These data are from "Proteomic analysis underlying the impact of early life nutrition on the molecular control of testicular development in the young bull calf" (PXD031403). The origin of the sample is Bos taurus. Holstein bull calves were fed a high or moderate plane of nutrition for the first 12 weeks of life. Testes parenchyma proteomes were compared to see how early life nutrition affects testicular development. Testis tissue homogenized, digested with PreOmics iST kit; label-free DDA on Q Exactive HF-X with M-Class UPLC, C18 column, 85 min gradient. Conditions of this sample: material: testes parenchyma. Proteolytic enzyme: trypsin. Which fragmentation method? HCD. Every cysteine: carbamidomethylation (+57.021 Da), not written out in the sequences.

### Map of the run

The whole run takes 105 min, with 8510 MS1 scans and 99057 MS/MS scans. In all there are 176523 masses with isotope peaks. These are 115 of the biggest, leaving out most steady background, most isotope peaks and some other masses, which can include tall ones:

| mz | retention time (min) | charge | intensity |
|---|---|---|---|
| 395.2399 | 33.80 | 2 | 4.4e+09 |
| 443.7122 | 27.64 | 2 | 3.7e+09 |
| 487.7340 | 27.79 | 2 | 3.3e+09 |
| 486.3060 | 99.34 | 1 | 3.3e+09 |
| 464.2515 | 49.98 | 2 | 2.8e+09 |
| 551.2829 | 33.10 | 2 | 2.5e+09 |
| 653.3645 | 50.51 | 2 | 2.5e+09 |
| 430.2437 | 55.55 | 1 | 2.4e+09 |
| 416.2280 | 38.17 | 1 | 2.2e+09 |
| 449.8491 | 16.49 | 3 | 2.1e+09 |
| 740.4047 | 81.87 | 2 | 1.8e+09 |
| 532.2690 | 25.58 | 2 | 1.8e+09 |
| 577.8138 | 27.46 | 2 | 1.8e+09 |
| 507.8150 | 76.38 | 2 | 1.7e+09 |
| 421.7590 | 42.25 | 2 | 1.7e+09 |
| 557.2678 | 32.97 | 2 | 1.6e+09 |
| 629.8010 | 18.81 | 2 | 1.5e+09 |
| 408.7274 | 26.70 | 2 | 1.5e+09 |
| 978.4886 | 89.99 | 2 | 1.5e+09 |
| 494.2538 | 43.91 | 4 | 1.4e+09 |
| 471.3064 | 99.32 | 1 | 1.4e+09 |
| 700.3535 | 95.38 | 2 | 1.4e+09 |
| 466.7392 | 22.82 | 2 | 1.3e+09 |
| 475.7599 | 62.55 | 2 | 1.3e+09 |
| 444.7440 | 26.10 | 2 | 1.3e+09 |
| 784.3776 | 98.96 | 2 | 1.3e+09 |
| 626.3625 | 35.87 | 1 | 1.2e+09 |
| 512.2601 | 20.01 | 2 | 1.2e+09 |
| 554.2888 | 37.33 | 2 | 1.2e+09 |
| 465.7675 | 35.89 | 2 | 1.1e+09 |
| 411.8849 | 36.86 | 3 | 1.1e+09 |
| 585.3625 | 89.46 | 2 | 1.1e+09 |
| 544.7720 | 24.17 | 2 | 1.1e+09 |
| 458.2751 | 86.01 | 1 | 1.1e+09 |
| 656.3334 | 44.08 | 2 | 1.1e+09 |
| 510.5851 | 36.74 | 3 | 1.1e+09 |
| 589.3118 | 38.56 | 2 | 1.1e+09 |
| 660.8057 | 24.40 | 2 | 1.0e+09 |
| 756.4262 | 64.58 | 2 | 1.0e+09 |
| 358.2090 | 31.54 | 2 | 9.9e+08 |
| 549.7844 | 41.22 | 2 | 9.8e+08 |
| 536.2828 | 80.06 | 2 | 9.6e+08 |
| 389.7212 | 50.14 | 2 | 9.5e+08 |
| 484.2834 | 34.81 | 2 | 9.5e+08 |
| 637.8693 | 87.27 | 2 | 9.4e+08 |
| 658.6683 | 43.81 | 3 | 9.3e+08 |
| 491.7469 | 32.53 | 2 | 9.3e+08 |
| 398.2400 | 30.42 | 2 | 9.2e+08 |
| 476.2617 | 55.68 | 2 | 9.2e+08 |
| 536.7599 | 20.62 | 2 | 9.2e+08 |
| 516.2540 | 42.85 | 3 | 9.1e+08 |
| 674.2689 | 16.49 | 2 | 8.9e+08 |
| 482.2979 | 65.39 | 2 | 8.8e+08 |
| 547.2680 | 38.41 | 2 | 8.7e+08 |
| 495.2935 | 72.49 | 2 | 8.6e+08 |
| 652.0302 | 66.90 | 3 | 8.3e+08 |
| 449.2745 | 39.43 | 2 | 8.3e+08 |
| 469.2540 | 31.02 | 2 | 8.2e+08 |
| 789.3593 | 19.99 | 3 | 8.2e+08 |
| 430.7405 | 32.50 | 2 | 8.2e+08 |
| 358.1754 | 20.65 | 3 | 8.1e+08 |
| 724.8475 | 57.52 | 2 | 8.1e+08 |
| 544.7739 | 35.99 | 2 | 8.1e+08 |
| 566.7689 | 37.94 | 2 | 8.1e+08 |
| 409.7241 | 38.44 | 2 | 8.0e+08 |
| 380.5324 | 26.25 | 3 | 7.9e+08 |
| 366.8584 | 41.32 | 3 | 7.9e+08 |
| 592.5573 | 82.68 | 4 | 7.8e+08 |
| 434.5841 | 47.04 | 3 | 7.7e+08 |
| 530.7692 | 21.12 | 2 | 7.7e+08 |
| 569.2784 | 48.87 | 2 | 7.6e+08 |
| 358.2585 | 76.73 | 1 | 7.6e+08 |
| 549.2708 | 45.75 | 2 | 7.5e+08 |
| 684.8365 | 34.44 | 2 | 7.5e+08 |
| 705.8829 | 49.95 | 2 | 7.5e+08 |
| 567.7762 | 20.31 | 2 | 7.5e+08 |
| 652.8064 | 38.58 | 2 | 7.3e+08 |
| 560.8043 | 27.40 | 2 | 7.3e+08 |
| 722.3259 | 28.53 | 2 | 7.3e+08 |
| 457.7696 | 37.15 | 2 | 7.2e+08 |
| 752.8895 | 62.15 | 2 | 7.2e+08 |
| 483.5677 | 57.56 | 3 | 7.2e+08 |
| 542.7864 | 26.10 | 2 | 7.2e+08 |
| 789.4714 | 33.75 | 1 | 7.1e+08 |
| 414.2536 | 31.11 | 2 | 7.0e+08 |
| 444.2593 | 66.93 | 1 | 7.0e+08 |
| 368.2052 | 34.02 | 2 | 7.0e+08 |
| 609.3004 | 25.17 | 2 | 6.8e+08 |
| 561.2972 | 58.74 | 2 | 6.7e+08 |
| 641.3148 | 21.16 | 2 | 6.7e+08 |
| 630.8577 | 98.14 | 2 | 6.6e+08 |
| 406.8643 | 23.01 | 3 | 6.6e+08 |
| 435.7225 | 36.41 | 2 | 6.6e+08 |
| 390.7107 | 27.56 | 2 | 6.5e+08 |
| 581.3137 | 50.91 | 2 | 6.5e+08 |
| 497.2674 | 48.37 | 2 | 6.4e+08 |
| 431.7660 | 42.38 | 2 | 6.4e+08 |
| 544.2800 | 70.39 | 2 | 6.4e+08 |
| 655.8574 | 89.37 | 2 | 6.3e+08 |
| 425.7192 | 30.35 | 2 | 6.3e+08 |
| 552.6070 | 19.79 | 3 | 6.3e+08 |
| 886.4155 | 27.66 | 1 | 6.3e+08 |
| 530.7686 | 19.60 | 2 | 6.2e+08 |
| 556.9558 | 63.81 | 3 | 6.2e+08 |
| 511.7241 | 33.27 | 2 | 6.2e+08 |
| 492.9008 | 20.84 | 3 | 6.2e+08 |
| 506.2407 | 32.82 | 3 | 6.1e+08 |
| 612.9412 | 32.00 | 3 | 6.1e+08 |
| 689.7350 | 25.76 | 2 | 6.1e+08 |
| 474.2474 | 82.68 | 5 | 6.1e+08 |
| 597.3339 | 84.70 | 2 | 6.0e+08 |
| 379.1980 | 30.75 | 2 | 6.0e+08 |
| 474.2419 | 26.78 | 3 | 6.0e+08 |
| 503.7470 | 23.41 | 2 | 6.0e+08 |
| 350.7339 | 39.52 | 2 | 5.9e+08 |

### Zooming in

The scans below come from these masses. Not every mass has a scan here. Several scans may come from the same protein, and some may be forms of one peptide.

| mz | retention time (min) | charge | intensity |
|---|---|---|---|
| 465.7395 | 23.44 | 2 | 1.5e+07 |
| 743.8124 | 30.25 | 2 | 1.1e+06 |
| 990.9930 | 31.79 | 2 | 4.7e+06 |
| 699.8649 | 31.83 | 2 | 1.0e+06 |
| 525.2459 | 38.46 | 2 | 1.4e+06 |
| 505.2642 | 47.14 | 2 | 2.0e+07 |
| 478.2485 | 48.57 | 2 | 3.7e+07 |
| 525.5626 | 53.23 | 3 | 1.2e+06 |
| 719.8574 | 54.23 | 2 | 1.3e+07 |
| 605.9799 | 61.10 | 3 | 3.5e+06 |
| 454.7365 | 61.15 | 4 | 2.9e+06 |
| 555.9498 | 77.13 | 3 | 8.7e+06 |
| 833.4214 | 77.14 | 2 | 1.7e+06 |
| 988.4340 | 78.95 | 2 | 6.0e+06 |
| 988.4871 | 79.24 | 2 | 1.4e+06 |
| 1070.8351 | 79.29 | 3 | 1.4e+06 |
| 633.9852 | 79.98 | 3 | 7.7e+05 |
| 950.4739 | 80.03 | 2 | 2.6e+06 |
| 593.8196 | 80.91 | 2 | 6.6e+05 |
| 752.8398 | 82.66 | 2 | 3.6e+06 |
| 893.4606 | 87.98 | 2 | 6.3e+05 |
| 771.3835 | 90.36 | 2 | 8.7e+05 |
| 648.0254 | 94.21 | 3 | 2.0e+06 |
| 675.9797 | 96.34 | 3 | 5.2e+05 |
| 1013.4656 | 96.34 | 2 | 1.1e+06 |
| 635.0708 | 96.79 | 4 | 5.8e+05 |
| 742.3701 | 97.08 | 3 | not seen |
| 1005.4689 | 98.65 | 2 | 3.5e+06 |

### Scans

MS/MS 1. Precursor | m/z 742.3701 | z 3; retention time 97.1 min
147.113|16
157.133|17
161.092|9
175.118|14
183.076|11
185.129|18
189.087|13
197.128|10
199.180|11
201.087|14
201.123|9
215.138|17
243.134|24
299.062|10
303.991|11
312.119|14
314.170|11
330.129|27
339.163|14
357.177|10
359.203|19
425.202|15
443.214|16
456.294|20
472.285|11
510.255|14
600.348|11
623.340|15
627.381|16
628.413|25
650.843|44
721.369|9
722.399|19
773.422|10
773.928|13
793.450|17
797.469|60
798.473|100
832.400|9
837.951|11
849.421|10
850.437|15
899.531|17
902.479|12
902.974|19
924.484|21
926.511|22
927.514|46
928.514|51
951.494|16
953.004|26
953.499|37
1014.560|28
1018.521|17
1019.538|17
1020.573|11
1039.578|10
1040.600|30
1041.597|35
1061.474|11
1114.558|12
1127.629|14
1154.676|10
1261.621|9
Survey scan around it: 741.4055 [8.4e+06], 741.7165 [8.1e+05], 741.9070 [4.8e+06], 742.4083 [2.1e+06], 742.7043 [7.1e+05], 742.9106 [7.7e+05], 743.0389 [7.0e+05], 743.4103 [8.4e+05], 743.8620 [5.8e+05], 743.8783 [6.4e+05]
Putative IDs:
1. TSMTEEYRVPDGMVGLIIGR picked at isotope +1 (30%)
Protein: Far upstream element-binding protein 2 (KHSRP, A0A3Q1NE05), if the peptide is right
Annotation: 175.118 (y1) | 628.413 (y6) | 1127.629 (y11) | 773.422 (y14 2+) | 837.951 (y15 2+) | 902.479 (y16 2+) | 953.004 (y17 2+) | 1018.521 (y18 2+) | 189.087 (b2) | 161.092 (a2) | 773.928 (y14 2+ iso1) | 902.974 (y16 2+ iso1) | 953.499 (y17 2+ iso1)

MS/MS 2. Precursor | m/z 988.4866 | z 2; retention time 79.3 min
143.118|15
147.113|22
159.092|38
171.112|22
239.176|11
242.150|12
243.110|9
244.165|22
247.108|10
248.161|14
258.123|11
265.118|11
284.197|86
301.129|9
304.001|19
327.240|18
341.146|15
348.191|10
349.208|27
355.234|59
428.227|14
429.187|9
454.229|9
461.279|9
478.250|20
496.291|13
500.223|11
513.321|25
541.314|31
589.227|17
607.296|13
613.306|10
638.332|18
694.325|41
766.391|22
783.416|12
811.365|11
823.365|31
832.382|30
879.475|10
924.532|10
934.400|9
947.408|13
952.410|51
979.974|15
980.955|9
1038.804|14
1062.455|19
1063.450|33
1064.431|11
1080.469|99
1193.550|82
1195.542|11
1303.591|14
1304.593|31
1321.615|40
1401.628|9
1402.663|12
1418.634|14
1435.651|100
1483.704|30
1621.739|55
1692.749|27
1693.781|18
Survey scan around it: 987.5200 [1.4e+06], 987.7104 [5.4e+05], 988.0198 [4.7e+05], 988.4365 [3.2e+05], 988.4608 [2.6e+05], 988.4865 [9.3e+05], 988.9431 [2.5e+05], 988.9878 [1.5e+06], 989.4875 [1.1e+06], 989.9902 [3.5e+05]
Putative IDs:
1. GLLAWNQIQEESEETTK (99%)
Protein: Solute carrier family 23 member 2 (E1BIE9)
Annotation: 147.113 (y1) | 248.161 (y2) | 349.208 (y3) | 478.250 (y4) | 607.296 (y5) | 694.325 (y6) | 823.365 (y7) | 952.410 (y8) | 1080.469 (y9) | 1193.550 (y10) | 1321.615 (y11) | 1435.651 (y12) | 1621.739 (y13) | 811.365 (y13 2+) | 171.112 (b2) | 284.197 (b3) | 355.234 (b4) | 541.314 (b5) | 783.416 (b7) | 934.400 (y8-H2O) | 1062.455 (y9-H2O) | 1063.450 (y9-NH3) | 1303.591 (y11-H2O) | 1304.593 (y11-NH3) | 1418.634 (y12-NH3) | 638.332 (b6-NH3) | 766.391 (b7-NH3) | 879.475 (b8-NH3) | 143.118 (a2) | 327.240 (a4) | 513.321 (a5) | 979.974 (prec-NH3 2+) | 242.150 (internal QI) | 243.110 (internal NQ) | 258.123 (internal AW) | 301.129 (internal WN) | 429.187 (internal WNQ) | 500.223 (internal AWNQ) | 159.092 (imm W)

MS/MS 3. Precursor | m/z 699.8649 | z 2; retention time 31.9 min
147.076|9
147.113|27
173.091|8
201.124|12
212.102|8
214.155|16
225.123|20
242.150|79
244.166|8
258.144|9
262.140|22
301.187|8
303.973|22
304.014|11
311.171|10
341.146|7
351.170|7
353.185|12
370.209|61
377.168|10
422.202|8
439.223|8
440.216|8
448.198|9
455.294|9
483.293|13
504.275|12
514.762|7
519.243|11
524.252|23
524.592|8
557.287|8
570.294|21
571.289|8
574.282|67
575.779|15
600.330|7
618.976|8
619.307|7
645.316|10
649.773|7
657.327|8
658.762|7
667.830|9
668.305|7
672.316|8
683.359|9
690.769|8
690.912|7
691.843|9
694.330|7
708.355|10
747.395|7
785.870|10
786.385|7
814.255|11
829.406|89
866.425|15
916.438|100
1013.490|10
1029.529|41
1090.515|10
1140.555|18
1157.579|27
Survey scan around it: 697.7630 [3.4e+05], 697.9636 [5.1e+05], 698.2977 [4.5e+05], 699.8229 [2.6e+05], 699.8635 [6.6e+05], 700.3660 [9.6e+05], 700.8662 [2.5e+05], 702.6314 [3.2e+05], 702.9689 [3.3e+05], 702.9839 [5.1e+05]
Putative IDs:
1. LQQISPSAPGGESK (99%)
Protein: Nucleobindin 2 (NUCB2, F6Q8A8)
Annotation: 147.113 (y1) | 574.282 (y6) | 645.316 (y7) | 829.406 (y9) | 916.438 (y10) | 1029.529 (y11) | 1157.579 (y12) | 242.150 (b2) | 370.209 (b3) | 483.293 (b4) | 1140.555 (y12-NH3) | 570.294 (y12-H2O 2+) | 225.123 (b2-NH3) | 353.185 (b3-NH3) | 214.155 (a2) | 455.294 (a4) | 201.124 (internal IS) | 212.102 (internal PGG) | 341.146 (internal PGGE)

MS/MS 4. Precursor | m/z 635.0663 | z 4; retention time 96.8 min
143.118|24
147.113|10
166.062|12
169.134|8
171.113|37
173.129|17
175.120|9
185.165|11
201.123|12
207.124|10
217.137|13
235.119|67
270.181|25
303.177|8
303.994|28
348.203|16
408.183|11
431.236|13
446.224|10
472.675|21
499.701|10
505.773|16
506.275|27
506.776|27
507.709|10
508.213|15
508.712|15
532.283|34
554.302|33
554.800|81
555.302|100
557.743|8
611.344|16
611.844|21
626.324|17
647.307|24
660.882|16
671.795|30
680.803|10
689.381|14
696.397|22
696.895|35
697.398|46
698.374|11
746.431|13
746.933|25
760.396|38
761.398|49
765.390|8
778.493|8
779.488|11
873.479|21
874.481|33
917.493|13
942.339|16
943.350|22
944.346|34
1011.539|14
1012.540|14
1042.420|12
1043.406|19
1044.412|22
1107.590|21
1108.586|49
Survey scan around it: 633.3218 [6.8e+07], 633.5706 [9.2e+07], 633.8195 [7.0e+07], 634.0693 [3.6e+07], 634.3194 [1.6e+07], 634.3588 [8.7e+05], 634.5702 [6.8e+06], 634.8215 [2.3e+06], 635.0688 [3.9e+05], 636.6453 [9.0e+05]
Putative IDs:
1. NLQHHDYSTYTFLDLNLDLSK (60%)
Protein: NADH:ubiquinone oxidoreductase subunit V3 (NDUFV3, A0A3Q1N7L1), if the peptide is right
Annotation: 147.113 (y1) | 689.381 (y6) | 917.493 (y8) | 680.803 (b11 2+) | 671.795 (b11-H2O 2+)

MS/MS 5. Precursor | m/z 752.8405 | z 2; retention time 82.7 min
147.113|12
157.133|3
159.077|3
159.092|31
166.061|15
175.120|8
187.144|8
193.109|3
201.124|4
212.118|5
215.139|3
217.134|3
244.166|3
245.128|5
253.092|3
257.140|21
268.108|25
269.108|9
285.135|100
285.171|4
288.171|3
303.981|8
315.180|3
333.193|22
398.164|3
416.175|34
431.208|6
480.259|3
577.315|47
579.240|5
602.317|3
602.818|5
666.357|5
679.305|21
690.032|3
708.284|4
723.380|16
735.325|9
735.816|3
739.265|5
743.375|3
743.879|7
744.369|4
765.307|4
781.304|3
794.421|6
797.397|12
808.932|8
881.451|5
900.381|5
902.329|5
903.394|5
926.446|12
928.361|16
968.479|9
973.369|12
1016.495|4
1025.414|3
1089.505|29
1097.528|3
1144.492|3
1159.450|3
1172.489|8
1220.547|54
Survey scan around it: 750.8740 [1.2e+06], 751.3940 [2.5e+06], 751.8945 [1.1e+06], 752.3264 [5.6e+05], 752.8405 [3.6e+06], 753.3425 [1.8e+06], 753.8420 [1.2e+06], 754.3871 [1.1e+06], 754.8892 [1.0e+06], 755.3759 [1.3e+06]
Putative IDs:
1. FHMYEGYPFWK (99%)
Protein: Purine nucleoside phosphorylase (PNP, P55859)
Annotation: 147.113 (y1) | 333.193 (y2) | 480.259 (y3) | 577.315 (y4) | 797.397 (y6) | 926.446 (y7) | 1089.505 (y8) | 1220.547 (y9) | 679.305 (y10 2+) | 285.135 (b2) | 416.175 (b3) | 579.240 (b4) | 708.284 (b5) | 765.307 (b6) | 928.361 (b7) | 1025.414 (b8) | 1172.489 (b9) | 315.180 (y2-H2O) | 398.164 (b3-H2O) | 257.140 (a2) | 1144.492 (a9) | 217.134 (internal PF-CO) | 245.128 (internal PF) | 269.108 (internal HM) | 431.208 (internal PFW) | 159.092 (imm W)

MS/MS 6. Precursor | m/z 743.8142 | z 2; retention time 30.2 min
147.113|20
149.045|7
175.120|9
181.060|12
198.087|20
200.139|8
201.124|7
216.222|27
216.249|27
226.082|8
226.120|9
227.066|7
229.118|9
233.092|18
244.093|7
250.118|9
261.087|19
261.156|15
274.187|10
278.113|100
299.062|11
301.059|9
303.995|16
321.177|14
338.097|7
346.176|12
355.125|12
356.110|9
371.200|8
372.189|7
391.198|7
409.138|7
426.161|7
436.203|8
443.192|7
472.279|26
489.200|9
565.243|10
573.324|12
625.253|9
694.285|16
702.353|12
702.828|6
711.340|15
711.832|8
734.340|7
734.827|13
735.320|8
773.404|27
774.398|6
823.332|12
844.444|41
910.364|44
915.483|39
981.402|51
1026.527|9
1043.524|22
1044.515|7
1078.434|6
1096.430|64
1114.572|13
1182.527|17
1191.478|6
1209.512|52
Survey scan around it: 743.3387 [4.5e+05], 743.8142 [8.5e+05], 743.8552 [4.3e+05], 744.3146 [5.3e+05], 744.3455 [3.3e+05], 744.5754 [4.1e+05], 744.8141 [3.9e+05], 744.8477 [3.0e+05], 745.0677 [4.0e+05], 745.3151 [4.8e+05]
Putative IDs:
1. YNLDASEEEDSSK (99%)
Protein: Zinc finger Ran-binding domain-containing protein 2 (ZRANB2, F6RSB3)
Annotation: 147.113 (y1) | 321.177 (y3) | 436.203 (y4) | 565.243 (y5) | 694.285 (y6) | 823.332 (y7) | 910.364 (y8) | 981.402 (y9) | 1096.430 (y10) | 1209.512 (y11) | 278.113 (b2) | 391.198 (b3) | 261.087 (b2-NH3) | 489.200 (b4-NH3) | 250.118 (a2) | 201.124 (internal LD-CO) | 229.118 (internal LD)
Looks chimeric with: ENEAQAAAETPEVK, charge 2, m/z 743.85; its peaks: 244.093 (b2) | 472.279 (y4) | 573.324 (y5) | 773.404 (y7) | 844.444 (y8) | 915.483 (y9) | 1114.572 (y11)

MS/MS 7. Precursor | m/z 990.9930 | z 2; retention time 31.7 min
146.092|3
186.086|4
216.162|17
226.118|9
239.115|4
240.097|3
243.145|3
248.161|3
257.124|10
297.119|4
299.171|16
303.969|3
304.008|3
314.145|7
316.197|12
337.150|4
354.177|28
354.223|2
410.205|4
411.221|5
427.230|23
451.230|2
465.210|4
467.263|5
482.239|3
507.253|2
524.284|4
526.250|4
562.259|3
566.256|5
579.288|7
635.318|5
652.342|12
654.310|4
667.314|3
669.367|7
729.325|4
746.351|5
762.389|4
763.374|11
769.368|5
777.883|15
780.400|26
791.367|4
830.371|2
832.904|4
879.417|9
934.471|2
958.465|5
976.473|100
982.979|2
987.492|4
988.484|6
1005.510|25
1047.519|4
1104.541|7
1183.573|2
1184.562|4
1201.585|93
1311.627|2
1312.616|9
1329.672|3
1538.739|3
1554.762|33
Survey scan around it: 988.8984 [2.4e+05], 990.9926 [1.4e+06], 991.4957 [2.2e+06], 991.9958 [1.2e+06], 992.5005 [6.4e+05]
Putative IDs:
1. IGQQPQQPGAPPQQDYTK (99%)
Protein: Far upstream element-binding protein 2 (KHSRP, A0A3Q1NE05)
Annotation: 248.161 (y2) | 411.221 (y3) | 526.250 (y4) | 654.310 (y5) | 879.417 (y7) | 976.473 (y8) | 1047.519 (y9) | 1104.541 (y10) | 1201.585 (y11) | 1554.762 (y14) | 777.883 (y14 2+) | 299.171 (b3) | 427.230 (b4) | 524.284 (b5) | 652.342 (b6) | 780.400 (b7) | 934.471 (b9) | 1005.510 (b10) | 958.465 (y8-H2O) | 1183.573 (y11-H2O) | 1184.562 (y11-NH3) | 1311.627 (y12-H2O) | 1312.616 (y12-NH3) | 769.368 (y14-NH3 2+) | 832.904 (y15-H2O 2+) | 410.205 (b4-NH3) | 507.253 (b5-NH3) | 635.318 (b6-NH3) | 762.389 (b7-H2O) | 763.374 (b7-NH3) | 987.492 (b10-H2O) | 988.484 (b10-NH3) | 186.086 (internal GQ) | 226.118 (internal QP) | 257.124 (internal QQ) | 314.145 (internal GQQ) | 354.177 (internal QQP) | 451.230 (internal PQQP) | 482.239 (internal QQPQ) | 566.256 (internal PPQQD) | 579.288 (internal PQQPGA) | 729.325 (internal PPQQDY)

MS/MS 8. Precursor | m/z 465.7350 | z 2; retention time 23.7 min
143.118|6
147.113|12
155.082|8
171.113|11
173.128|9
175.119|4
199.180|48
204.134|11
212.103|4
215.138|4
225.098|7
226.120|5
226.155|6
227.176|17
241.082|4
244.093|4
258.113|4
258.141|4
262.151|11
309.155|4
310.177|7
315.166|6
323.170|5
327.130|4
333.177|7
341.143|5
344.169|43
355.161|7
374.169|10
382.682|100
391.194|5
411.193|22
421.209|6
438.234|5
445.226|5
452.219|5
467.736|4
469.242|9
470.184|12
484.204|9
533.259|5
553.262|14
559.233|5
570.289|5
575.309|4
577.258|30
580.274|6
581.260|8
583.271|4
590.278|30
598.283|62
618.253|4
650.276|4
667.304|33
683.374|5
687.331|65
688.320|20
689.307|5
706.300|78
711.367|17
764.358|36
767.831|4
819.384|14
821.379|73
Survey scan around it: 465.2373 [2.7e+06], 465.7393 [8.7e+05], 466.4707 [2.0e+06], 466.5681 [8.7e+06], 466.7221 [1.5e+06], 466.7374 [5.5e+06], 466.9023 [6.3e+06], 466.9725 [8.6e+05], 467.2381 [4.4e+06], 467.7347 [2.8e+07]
Putative IDs:
1. GGSPVAEASR (75%)
Protein: NADH:ubiquinone oxidoreductase subunit V3 (NDUFV3, A0A3Q1N7L1), if the peptide is right
Annotation: 175.119 (y1) | 262.151 (y2) | 469.242 (b6) | 598.283 (b7) | 580.274 (b7-H2O) | 570.289 (a7)
Looks chimeric with: KPDQEIPGAEEGK, charge 3, m/z 466.57; its peaks: 147.113 (y1) | 204.134 (y2) | 226.155 (b2) | 333.177 (y3) | 533.259 (y5) | 590.278 (y6) | 687.331 (y7) | 711.367 (b6)

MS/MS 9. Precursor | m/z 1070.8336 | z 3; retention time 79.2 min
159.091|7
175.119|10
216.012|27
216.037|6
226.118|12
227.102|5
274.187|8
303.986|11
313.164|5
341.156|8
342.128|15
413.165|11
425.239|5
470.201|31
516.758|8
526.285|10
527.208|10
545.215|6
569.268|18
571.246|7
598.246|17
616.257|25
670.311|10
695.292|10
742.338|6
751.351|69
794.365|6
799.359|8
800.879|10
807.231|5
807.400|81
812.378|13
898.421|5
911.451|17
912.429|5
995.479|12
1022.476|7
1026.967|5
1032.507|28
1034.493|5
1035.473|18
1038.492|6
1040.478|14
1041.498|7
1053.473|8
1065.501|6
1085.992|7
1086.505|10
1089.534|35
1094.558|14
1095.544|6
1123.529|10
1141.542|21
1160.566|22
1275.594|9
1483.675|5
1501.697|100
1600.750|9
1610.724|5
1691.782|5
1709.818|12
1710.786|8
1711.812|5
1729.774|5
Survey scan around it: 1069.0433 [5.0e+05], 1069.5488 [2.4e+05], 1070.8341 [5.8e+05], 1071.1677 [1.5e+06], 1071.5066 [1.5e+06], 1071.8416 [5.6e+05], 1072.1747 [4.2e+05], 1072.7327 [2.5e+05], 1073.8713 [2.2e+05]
Putative IDs:
1. AAEGSEAPVVETPGWEVPEDAGPQPGSYEVR (99%)
Protein: Heme-binding protein 2 (HEBP2, E1BFP1)
Annotation: 175.119 (y1) | 274.187 (y2) | 807.400 (y7) | 1032.507 (y9) | 516.758 (y9 2+) | 1089.534 (y10) | 1160.566 (y11) | 1275.594 (y12) | 1501.697 (y14) | 751.351 (y14 2+) | 1600.750 (y15) | 800.879 (y15 2+) | 1729.774 (y16) | 1035.473 (y19 2+) | 1085.992 (y20 2+) | 545.215 (b6) | 616.257 (b7) | 812.378 (b9) | 911.451 (b10) | 1040.478 (b11) | 1141.542 (b12) | 1610.724 (b16) | 1709.818 (b17) | 1483.675 (y14-H2O) | 742.338 (y14-H2O 2+) | 1711.812 (y16-H2O) | 1026.967 (y19-NH3 2+) | 527.208 (b6-H2O) | 598.246 (b7-H2O) | 695.292 (b8-H2O) | 794.365 (b9-H2O) | 1022.476 (b11-H2O) | 1123.529 (b12-H2O) | 1691.782 (b17-H2O) | 226.118 (internal PQ) | 227.102 (internal PE) | 342.128 (internal PED) | 413.165 (internal PEDA) | 425.239 (internal PVVE) | 470.201 (internal PGWE) | 526.285 (internal PVVET) | 569.268 (internal PGWEV) | 159.091 (imm W)

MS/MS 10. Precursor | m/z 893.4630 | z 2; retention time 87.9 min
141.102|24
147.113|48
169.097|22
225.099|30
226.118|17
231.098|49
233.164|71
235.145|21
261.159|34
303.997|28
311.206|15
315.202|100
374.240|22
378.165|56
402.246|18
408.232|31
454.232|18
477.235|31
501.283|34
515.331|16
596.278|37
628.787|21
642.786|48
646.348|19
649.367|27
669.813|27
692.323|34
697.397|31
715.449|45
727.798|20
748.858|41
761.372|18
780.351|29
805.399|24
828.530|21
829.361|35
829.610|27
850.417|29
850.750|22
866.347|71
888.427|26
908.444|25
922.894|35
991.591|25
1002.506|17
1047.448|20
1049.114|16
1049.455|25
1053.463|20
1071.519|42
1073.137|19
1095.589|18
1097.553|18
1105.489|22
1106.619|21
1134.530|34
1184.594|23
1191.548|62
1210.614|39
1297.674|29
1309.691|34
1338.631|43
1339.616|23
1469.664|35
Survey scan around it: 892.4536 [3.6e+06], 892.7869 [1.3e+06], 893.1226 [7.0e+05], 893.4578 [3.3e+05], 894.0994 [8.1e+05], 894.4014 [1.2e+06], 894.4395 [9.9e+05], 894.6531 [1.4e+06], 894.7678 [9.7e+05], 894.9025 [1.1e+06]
Putative IDs:
1. TEFVVDNGLNPVWPAK (99%)
Protein: 1-phosphatidylinositol 4,5-bisphosphate phosphodiesterase gamma-1 (PLCG1, P08487)
Annotation: 147.113 (y1) | 315.202 (y3) | 501.283 (y4) | 697.397 (y6) | 1095.589 (y10) | 1210.614 (y11) | 1309.691 (y12) | 231.098 (b2) | 378.165 (b3) | 477.235 (b4) | 646.348 (y12-H2O 2+) | 1071.519 (b10-H2O)

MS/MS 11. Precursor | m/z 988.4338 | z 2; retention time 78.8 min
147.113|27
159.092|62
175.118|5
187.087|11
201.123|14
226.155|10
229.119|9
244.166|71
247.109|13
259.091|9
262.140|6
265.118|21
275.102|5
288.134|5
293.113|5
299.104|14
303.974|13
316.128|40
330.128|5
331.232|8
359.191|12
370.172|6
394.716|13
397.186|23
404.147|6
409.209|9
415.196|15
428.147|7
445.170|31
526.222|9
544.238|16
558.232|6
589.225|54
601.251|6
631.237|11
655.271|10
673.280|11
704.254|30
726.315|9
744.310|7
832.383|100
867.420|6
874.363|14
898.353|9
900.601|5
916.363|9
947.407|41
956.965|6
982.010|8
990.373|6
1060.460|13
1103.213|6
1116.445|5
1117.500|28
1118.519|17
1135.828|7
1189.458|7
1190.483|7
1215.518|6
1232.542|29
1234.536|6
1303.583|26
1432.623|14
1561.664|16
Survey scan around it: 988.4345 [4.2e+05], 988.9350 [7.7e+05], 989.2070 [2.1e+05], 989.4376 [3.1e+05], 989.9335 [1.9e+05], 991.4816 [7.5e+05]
Putative IDs:
1. EVWEEADGLDPNDFDPK (99%)
Protein: Nucleobindin 2 (NUCB2, F6Q8A8)
Annotation: 147.113 (y1) | 244.166 (y2) | 359.191 (y3) | 832.383 (y7) | 947.407 (y8) | 1117.500 (y10) | 1232.542 (y11) | 1303.583 (y12) | 1432.623 (y13) | 1561.664 (y14) | 874.363 (y15 2+) | 229.119 (b2) | 415.196 (b3) | 544.238 (b4) | 673.280 (b5) | 744.310 (b6) | 916.363 (b8) | 226.155 (y2-H2O) | 1215.518 (y11-NH3) | 397.186 (b3-H2O) | 526.222 (b4-H2O) | 655.271 (b5-H2O) | 726.315 (b6-H2O) | 898.353 (b8-H2O) | 201.123 (a2) | 259.091 (internal EE) | 288.134 (internal WE-CO) | 316.128 (internal WE) | 330.128 (internal EEA) | 445.170 (internal WEE) | 589.225 (internal PNDFD) | 159.092 (imm W)

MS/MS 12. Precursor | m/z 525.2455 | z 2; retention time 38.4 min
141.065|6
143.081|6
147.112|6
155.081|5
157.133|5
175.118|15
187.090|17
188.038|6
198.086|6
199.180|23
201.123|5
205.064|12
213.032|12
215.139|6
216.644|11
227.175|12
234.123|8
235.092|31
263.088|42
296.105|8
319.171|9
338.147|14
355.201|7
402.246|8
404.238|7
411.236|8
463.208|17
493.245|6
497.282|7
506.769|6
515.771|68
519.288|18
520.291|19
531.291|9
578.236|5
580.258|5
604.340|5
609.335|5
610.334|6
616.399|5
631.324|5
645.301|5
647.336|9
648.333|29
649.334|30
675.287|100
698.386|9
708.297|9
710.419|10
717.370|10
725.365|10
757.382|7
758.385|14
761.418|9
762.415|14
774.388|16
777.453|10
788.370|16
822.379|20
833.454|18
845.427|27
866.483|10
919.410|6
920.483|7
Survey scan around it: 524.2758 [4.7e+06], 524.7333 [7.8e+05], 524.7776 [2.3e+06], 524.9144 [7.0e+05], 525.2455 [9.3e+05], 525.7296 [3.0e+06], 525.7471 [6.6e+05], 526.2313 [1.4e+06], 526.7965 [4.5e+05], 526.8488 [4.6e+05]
Putative IDs:
1. GM(+15.99)AGWEGGIR (90%)
Protein: Arylsulfatase L (ARSL, A0AAA9SHX7)
Annotation: 175.118 (y1) | 402.246 (y4) | 531.291 (y5) | 717.370 (y6) | 774.388 (y7) | 845.427 (y8) | 205.064 (b2) | 141.065 (b2-CH4SO) | 493.245 (prec-CH4SO 2+)
Looks chimeric with: QSALESLGSR, charge 2, m/z 524.28; its peaks: 319.171 (y3) | 519.288 (y5) | 648.333 (y6) | 761.418 (y7)

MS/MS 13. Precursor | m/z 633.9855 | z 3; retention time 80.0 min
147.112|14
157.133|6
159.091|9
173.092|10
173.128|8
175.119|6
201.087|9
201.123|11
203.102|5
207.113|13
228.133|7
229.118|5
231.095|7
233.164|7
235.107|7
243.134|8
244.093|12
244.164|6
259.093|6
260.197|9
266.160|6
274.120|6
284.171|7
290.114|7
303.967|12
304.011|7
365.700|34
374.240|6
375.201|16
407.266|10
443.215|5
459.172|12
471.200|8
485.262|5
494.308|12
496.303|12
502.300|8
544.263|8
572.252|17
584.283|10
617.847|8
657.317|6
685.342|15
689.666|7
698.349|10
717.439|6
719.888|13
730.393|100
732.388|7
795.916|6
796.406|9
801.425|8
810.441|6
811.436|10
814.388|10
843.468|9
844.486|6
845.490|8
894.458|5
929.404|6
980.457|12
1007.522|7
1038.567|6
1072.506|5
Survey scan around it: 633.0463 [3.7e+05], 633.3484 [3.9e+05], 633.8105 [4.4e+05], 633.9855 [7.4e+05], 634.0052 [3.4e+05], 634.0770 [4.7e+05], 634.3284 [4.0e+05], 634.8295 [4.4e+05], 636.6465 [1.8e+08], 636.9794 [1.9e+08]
Putative IDs:
1. AEEEILEDQLPMQNLK (99%)
Protein: NADH:ubiquinone oxidoreductase subunit V3 (NDUFV3, A0A3Q1N7L1)
Annotation: 147.112 (y1) | 260.197 (y2) | 374.240 (y3) | 502.300 (y4) | 730.393 (y6) | 365.700 (y6 2+) | 843.468 (y7) | 201.087 (b2) | 459.172 (b4) | 572.252 (b5) | 685.342 (b6) | 814.388 (b7) | 929.404 (b8) | 173.092 (a2) | 544.263 (a5) | 228.133 (internal NL) | 231.095 (internal EE-CO) | 243.134 (internal EI) | 244.093 (internal DQ) | 259.093 (internal EE) | 471.200 (internal PMQN) | 485.262 (internal EEIL) | 584.283 (internal PMQNL)

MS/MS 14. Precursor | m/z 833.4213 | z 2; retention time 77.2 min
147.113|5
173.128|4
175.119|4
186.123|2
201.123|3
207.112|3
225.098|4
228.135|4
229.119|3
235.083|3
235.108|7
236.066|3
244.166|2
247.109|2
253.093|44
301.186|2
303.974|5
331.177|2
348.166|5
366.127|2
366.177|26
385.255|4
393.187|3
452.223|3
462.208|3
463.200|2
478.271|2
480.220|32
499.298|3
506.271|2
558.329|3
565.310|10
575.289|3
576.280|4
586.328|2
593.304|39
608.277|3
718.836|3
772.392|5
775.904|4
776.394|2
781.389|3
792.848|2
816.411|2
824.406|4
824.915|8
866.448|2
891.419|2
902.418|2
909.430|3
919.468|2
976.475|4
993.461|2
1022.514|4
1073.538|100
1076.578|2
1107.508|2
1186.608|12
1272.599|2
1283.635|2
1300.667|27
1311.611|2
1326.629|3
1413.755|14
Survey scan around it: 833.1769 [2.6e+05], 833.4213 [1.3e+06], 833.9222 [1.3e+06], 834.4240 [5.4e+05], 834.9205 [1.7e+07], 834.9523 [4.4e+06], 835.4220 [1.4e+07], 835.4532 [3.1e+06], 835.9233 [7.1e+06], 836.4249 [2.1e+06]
Putative IDs:
1. DHINLPGFSGENPLR (99%)
Protein: Purine nucleoside phosphorylase (PNP, P55859)
Annotation: 175.119 (y1) | 385.255 (y3) | 499.298 (y4) | 772.392 (y7) | 919.468 (y8) | 976.475 (y9) | 1073.538 (y10) | 1300.667 (y12) | 1413.755 (y13) | 775.904 (y14 2+) | 253.093 (b2) | 366.177 (b3) | 480.220 (b4) | 593.304 (b5) | 1283.635 (y12-NH3) | 235.083 (b2-H2O) | 348.166 (b3-H2O) | 462.208 (b4-H2O) | 575.289 (b5-H2O) | 576.280 (b5-NH3) | 225.098 (a2) | 452.223 (a4) | 565.310 (a5) | 824.915 (prec-NH3 2+) | 207.112 (internal FS-CO) | 228.135 (internal IN) | 235.108 (internal FS)

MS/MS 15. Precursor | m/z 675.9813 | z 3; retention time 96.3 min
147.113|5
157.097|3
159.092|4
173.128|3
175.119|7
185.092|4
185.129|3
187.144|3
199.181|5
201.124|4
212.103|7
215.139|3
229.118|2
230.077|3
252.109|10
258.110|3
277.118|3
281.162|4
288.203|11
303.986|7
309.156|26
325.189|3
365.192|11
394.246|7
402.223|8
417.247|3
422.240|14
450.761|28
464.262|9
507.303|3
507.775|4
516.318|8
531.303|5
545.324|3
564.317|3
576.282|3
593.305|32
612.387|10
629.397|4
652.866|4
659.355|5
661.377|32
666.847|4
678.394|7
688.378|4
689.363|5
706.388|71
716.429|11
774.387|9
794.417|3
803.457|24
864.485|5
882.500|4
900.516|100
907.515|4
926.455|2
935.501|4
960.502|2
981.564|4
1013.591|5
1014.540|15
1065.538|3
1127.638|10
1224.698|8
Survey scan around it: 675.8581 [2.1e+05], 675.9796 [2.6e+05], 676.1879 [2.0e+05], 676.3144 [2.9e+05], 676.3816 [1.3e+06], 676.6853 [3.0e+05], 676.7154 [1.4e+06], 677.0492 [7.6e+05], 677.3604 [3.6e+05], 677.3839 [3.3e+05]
Putative IDs:
1. EM(+15.99)FEVTGLDDVDQGWLR (90%)
Protein: Chitinase domain-containing protein 1 (CHID1, Q5EAB4)
Annotation: 175.119 (y1) | 288.203 (y2) | 531.303 (y4) | 659.355 (y5) | 774.387 (y6) | 159.092 (imm W)
Looks chimeric with: NHLVEIPPNLPSSLVELR, charge 3, m/z 676.38; its peaks: 252.109 (b2) | 365.192 (b3) | 417.247 (y3) | 464.262 (b4) | 593.305 (b5) | 629.397 (y5) | 706.388 (b6) | 716.429 (y6) | 803.457 (y7) | 900.516 (y8) | 1013.591 (y9) | 1014.540 (b9) | 1127.638 (y10) | 1224.698 (y11)

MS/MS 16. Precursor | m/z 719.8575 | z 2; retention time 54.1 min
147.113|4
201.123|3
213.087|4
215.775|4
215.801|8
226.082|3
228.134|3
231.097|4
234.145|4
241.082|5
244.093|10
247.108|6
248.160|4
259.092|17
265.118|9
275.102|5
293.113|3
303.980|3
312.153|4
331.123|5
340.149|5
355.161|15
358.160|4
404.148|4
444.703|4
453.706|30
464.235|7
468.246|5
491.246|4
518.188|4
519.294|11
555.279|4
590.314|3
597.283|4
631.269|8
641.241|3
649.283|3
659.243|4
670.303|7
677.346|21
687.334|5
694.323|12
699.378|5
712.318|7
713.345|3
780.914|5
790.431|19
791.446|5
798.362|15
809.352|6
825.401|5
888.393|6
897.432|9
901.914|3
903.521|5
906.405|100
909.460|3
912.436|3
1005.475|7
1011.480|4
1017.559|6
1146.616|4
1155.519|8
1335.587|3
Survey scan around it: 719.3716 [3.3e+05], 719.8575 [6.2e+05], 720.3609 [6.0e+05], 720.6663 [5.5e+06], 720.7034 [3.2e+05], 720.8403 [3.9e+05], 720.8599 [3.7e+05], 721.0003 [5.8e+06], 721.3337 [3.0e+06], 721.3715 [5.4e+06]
Putative IDs:
1. EYENLISVQESK (99%)
Protein: Nucleobindin 2 (NUCB2, F6Q8A8)
Annotation: 147.113 (y1) | 234.145 (y2) | 491.246 (y4) | 590.314 (y5) | 677.346 (y6) | 790.431 (y7) | 903.521 (y8) | 1017.559 (y9) | 293.113 (b2) | 649.283 (b5) | 275.102 (b2-H2O) | 404.148 (b3-H2O) | 518.188 (b4-H2O) | 631.269 (b5-H2O) | 265.118 (a2)

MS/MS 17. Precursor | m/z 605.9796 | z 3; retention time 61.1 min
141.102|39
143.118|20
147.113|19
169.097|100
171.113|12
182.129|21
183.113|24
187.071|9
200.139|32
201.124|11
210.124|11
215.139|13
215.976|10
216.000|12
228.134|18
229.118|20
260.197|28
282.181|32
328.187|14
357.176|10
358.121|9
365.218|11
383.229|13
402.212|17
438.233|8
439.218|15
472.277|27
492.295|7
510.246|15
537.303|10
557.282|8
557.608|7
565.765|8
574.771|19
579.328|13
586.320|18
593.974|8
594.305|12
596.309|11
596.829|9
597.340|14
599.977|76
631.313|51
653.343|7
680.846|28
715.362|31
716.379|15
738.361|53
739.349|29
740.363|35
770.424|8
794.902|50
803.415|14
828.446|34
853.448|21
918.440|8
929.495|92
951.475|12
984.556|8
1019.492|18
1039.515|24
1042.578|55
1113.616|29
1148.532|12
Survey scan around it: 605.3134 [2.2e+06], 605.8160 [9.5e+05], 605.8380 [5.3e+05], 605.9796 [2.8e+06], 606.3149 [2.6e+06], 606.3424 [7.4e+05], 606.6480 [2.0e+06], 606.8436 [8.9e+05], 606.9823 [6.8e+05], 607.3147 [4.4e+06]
Putative IDs:
1. QVIDVLETDSHFREK (99%)
Protein: Nucleobindin 2 (NUCB2, F6Q8A8)
Annotation: 147.113 (y1) | 579.328 (y4) | 716.379 (y5) | 803.415 (y6) | 402.212 (y6 2+) | 918.440 (y7) | 1019.492 (y8) | 510.246 (y8 2+) | 1148.532 (y9) | 574.771 (y9 2+) | 631.313 (y10 2+) | 680.846 (y11 2+) | 738.361 (y12 2+) | 794.902 (y13 2+) | 228.134 (b2) | 565.765 (y9-H2O 2+) | 210.124 (b2-H2O) | 438.233 (b4-H2O) | 439.218 (b4-NH3) | 537.303 (b5-H2O) | 200.139 (a2) | 599.977 (prec-H2O 3+) | 328.187 (internal VID)

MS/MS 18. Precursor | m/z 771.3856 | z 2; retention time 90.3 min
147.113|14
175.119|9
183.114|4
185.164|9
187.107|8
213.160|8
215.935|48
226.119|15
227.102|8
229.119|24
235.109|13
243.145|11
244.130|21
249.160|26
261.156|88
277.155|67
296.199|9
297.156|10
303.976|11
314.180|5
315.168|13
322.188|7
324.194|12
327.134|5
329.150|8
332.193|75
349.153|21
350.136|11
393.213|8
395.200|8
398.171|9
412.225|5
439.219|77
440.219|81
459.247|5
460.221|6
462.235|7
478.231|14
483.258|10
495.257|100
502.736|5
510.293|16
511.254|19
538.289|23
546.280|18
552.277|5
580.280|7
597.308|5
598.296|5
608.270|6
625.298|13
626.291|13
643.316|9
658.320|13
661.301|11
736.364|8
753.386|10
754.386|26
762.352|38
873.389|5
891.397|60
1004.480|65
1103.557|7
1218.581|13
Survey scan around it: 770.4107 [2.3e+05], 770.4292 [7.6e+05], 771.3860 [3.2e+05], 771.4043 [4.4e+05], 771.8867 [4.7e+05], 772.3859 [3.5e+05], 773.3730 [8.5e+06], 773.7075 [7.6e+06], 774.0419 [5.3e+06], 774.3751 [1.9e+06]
Putative IDs:
1. (-17.03)-QVIDVLETDSHFR (99%)
Protein: Nucleobindin 2 (NUCB2, F6Q8A8)
Annotation: 175.119 (y1) | 322.188 (y2) | 459.247 (y3) | 546.280 (y4) | 661.301 (y5) | 762.352 (y6) | 891.397 (y7) | 1004.480 (y8) | 1103.557 (y9) | 552.277 (y9 2+) | 1218.581 (y10) | 324.194 (b3) | 439.219 (b4) | 538.289 (b5) | 873.389 (y7-H2O) | 183.114 (a2) | 296.199 (a3) | 510.293 (a5)

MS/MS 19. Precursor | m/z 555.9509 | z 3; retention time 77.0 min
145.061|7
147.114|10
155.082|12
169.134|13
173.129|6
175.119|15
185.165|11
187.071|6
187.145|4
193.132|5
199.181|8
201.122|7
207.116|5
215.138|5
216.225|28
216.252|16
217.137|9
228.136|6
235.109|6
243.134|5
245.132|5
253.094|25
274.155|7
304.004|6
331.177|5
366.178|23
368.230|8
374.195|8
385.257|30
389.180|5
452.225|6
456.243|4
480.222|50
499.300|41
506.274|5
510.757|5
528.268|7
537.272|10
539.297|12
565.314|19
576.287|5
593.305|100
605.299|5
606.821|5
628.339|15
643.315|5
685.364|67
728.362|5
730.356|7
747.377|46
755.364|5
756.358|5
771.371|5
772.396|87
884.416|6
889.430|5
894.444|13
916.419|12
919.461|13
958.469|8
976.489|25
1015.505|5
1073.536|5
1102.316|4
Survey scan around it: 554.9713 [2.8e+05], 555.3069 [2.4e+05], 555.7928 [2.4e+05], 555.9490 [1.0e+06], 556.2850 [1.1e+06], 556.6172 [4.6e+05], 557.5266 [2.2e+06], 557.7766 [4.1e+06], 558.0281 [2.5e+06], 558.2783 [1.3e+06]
The same neutral mass as scan 14, in a different charge state and at about the same time. The peaks in common include that scan's b5, y1, y3, y4, y7, y8, y9 and y10.
Putative IDs:
1. DHINLPGFSGENPLR (99%)
Protein: Purine nucleoside phosphorylase (PNP, P55859)
Annotation: 175.119 (y1) | 385.257 (y3) | 193.132 (y3 2+) | 499.300 (y4) | 628.339 (y5) | 685.364 (y6) | 772.396 (y7) | 919.461 (y8) | 976.489 (y9) | 1073.536 (y10) | 537.272 (y10 2+) | 253.094 (b2) | 366.178 (b3) | 480.222 (b4) | 593.305 (b5) | 747.377 (b7) | 374.195 (b7 2+) | 894.444 (b8) | 368.230 (y3-NH3) | 755.364 (y7-NH3) | 958.469 (y9-H2O) | 528.268 (y10-H2O 2+) | 576.287 (b5-NH3) | 730.356 (b7-NH3) | 510.757 (b10-H2O 2+) | 452.225 (a4) | 565.314 (a5) | 145.061 (internal SG) | 155.082 (internal PG) | 187.071 (internal GE) | 228.136 (internal IN) | 235.109 (internal FS) | 389.180 (internal PGFS)

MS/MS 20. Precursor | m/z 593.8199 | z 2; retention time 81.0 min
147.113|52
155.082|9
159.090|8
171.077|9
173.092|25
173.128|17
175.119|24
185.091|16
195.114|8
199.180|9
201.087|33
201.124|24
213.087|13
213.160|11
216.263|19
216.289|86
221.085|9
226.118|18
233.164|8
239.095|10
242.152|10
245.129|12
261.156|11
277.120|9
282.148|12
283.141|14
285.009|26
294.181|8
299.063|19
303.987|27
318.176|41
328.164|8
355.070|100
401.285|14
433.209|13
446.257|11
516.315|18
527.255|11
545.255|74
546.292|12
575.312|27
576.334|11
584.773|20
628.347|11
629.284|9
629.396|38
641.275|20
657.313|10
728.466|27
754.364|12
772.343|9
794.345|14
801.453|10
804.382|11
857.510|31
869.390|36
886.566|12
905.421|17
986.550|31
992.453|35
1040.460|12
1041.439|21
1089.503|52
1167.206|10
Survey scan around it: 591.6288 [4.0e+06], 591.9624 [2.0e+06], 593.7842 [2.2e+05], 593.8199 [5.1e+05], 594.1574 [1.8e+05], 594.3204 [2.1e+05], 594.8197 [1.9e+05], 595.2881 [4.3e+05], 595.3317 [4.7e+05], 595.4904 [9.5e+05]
Putative IDs:
1. AEEEVLDILR (99%)
Protein: BTB/POZ domain-containing protein KCTD18 (KCTD18, Q29RJ0)
Annotation: 175.119 (y1) | 401.285 (y3) | 516.315 (y4) | 629.396 (y5) | 728.466 (y6) | 857.510 (y7) | 986.550 (y8) | 201.087 (b2) | 173.092 (a2)

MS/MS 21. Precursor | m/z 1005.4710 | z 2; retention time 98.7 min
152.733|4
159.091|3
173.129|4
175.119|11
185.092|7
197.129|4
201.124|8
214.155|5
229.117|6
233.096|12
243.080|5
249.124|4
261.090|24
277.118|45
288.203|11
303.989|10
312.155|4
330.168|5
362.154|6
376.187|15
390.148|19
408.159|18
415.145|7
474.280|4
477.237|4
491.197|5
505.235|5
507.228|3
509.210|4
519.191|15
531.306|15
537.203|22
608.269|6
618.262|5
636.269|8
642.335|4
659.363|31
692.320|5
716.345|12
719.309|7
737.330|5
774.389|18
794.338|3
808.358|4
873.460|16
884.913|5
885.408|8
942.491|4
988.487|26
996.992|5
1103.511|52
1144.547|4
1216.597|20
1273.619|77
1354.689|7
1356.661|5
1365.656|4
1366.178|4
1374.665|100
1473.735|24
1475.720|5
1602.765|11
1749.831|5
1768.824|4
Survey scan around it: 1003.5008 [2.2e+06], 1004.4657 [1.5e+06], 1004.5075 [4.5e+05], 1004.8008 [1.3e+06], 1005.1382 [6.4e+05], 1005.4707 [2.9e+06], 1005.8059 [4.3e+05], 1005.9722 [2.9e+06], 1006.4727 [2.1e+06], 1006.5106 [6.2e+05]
Against scan 15, this peptide measures about 15.99 Da lighter. The peaks in common include scan 15's y1, y2, y4, y5 and y6.
Putative IDs:
1. EMFEVTGLDDVDQGWLR (99%)
Protein: Chitinase domain-containing protein 1 (CHID1, Q5EAB4)
Annotation: 175.119 (y1) | 288.203 (y2) | 474.280 (y3) | 531.306 (y4) | 659.363 (y5) | 774.389 (y6) | 873.460 (y7) | 988.487 (y8) | 1103.511 (y9) | 1216.597 (y10) | 1273.619 (y11) | 1374.665 (y12) | 1473.735 (y13) | 1602.765 (y14) | 1749.831 (y15) | 261.090 (b2) | 408.159 (b3) | 537.203 (b4) | 636.269 (b5) | 794.338 (b7) | 642.335 (y5-NH3) | 1356.661 (y12-H2O) | 243.080 (b2-H2O) | 390.148 (b3-H2O) | 519.191 (b4-H2O) | 618.262 (b5-H2O) | 719.309 (b6-H2O) | 233.096 (a2) | 509.210 (a4) | 173.129 (internal VT-CO) | 201.124 (internal VT) | 229.117 (internal EV) | 249.124 (internal FE-CO) | 277.118 (internal FE) | 312.155 (internal EVT-H2O) | 330.168 (internal EVT) | 376.187 (internal FEV) | 477.237 (internal FEVT) | 507.228 (internal MFEV) | 159.091 (imm W)

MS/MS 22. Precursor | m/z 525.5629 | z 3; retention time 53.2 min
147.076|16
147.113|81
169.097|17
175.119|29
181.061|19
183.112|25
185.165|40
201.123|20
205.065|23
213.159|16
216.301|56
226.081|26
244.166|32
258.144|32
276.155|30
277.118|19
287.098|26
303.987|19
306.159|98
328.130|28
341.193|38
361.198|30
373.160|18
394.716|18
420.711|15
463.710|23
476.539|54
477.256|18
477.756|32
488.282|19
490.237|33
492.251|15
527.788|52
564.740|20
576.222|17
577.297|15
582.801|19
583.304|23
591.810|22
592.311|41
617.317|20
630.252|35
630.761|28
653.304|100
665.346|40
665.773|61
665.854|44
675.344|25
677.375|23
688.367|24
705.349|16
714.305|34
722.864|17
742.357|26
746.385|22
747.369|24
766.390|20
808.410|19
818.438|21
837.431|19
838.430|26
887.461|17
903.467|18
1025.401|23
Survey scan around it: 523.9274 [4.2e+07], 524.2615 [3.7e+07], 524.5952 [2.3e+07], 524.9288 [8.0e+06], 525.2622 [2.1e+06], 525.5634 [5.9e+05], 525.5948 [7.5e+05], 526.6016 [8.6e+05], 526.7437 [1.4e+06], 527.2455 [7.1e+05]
Putative IDs:
1. FPAMSDAYDRDMR (99%)
Protein: Purine nucleoside phosphorylase (PNP, P55859)
Annotation: 175.119 (y1) | 306.159 (y2) | 463.710 (y7 2+) | 564.740 (y9 2+) | 630.252 (y10 2+) | 665.773 (y11 2+) | 714.305 (y12 2+) | 476.539 (y12 3+)

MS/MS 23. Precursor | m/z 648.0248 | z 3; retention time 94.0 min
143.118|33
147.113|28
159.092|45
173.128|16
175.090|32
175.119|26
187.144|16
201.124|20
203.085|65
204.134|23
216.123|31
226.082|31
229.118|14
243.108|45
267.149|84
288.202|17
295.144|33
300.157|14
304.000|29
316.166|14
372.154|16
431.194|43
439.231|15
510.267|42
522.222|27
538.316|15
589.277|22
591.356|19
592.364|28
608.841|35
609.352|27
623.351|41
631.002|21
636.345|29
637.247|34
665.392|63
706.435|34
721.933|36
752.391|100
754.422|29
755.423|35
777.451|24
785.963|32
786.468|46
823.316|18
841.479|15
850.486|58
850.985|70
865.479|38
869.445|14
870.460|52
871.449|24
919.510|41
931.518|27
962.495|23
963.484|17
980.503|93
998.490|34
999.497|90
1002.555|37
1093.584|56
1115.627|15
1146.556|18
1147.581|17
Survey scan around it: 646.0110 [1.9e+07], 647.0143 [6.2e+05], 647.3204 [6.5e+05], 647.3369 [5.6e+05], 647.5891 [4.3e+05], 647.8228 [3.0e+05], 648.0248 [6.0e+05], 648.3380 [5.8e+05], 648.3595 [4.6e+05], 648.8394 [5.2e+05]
Putative IDs:
1. NQEQLLTLASILREEGK (99%)
Protein: Heme-binding protein 2 (HEBP2, E1BFP1)
Annotation: 147.113 (y1) | 204.134 (y2) | 931.518 (y8) | 1002.555 (y9) | 1115.627 (y10) | 608.841 (y11 2+) | 665.392 (y12 2+) | 721.933 (y13 2+) | 785.963 (y14 2+) | 850.486 (y15 2+) | 243.108 (b2) | 372.154 (b3) | 777.451 (y14-NH3 2+) | 841.479 (y15-H2O 2+) | 226.082 (b2-NH3) | 786.468 (y14 2+ iso1) | 850.985 (y15 2+ iso1)

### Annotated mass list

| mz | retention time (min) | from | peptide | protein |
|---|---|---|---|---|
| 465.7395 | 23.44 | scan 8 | GGSPVAEASR (uncertain) | NDUFV3, if the peptide is right |
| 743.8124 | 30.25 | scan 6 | YNLDASEEEDSSK | ZRANB2 |
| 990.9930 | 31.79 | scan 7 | IGQQPQQPGAPPQQDYTK | KHSRP |
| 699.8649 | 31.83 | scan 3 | LQQISPSAPGGESK | NUCB2 |
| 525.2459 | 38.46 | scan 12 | GM(+15.99)AGWEGGIR | ARSL |
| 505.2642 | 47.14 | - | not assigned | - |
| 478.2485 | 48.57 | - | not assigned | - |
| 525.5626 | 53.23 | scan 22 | FPAMSDAYDRDMR | PNP |
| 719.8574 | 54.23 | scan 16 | EYENLISVQESK | NUCB2 |
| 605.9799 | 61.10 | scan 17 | QVIDVLETDSHFREK | NUCB2 |
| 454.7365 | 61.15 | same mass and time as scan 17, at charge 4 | QVIDVLETDSHFREK | NUCB2 |
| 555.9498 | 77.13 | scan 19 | DHINLPGFSGENPLR | PNP |
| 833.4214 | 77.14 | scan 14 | DHINLPGFSGENPLR | PNP |
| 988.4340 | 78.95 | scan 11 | EVWEEADGLDPNDFDPK | NUCB2 |
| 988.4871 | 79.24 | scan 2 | GLLAWNQIQEESEETTK | Solute carrier family 23 member 2 (E1BIE9) |
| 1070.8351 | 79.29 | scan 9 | AAEGSEAPVVETPGWEVPEDAGPQPGSYEVR | HEBP2 |
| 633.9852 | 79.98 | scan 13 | AEEEILEDQLPMQNLK | NDUFV3 |
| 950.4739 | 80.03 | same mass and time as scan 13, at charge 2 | AEEEILEDQLPMQNLK | NDUFV3 |
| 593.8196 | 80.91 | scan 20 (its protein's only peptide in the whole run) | AEEEVLDILR | KCTD18 (rests on one peptide) |
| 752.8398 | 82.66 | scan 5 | FHMYEGYPFWK | PNP |
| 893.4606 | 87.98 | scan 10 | TEFVVDNGLNPVWPAK | PLCG1 |
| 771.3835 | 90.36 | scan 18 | (-17.03)-QVIDVLETDSHFR | NUCB2 |
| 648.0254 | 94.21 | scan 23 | NQEQLLTLASILREEGK | HEBP2 |
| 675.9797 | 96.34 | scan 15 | EM(+15.99)FEVTGLDDVDQGWLR | CHID1 |
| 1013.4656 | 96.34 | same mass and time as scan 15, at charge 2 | EM(+15.99)FEVTGLDDVDQGWLR | CHID1 |
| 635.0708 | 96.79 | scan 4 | NLQHHDYSTYTFLDLNLDLSK (uncertain) | NDUFV3, if the peptide is right |
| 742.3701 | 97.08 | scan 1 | TSMTEEYRVPDGMVGLIIGR picked at isotope +1 (only a guess) | KHSRP, if the peptide is right |
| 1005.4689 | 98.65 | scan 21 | EMFEVTGLDDVDQGWLR | CHID1 |

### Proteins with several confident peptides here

- Scans 3, 11, 16, 17 and 18: 5 peptides of Nucleobindin 2 (NUCB2, F6Q8A8). These scans cover residues 74-88, 245-261, 363-374 and 415-428 of its 429 residues.
- Scans 5, 14, 19 and 22: 3 peptides of Purine nucleoside phosphorylase (PNP, P55859). These scans cover residues 85-95, 134-148 and 159-171 of its 289 residues.
- Scans 9 and 23: 2 peptides of Heme-binding protein 2 (HEBP2, E1BFP1). These scans cover residues 11-41 and 151-167 of its 205 residues.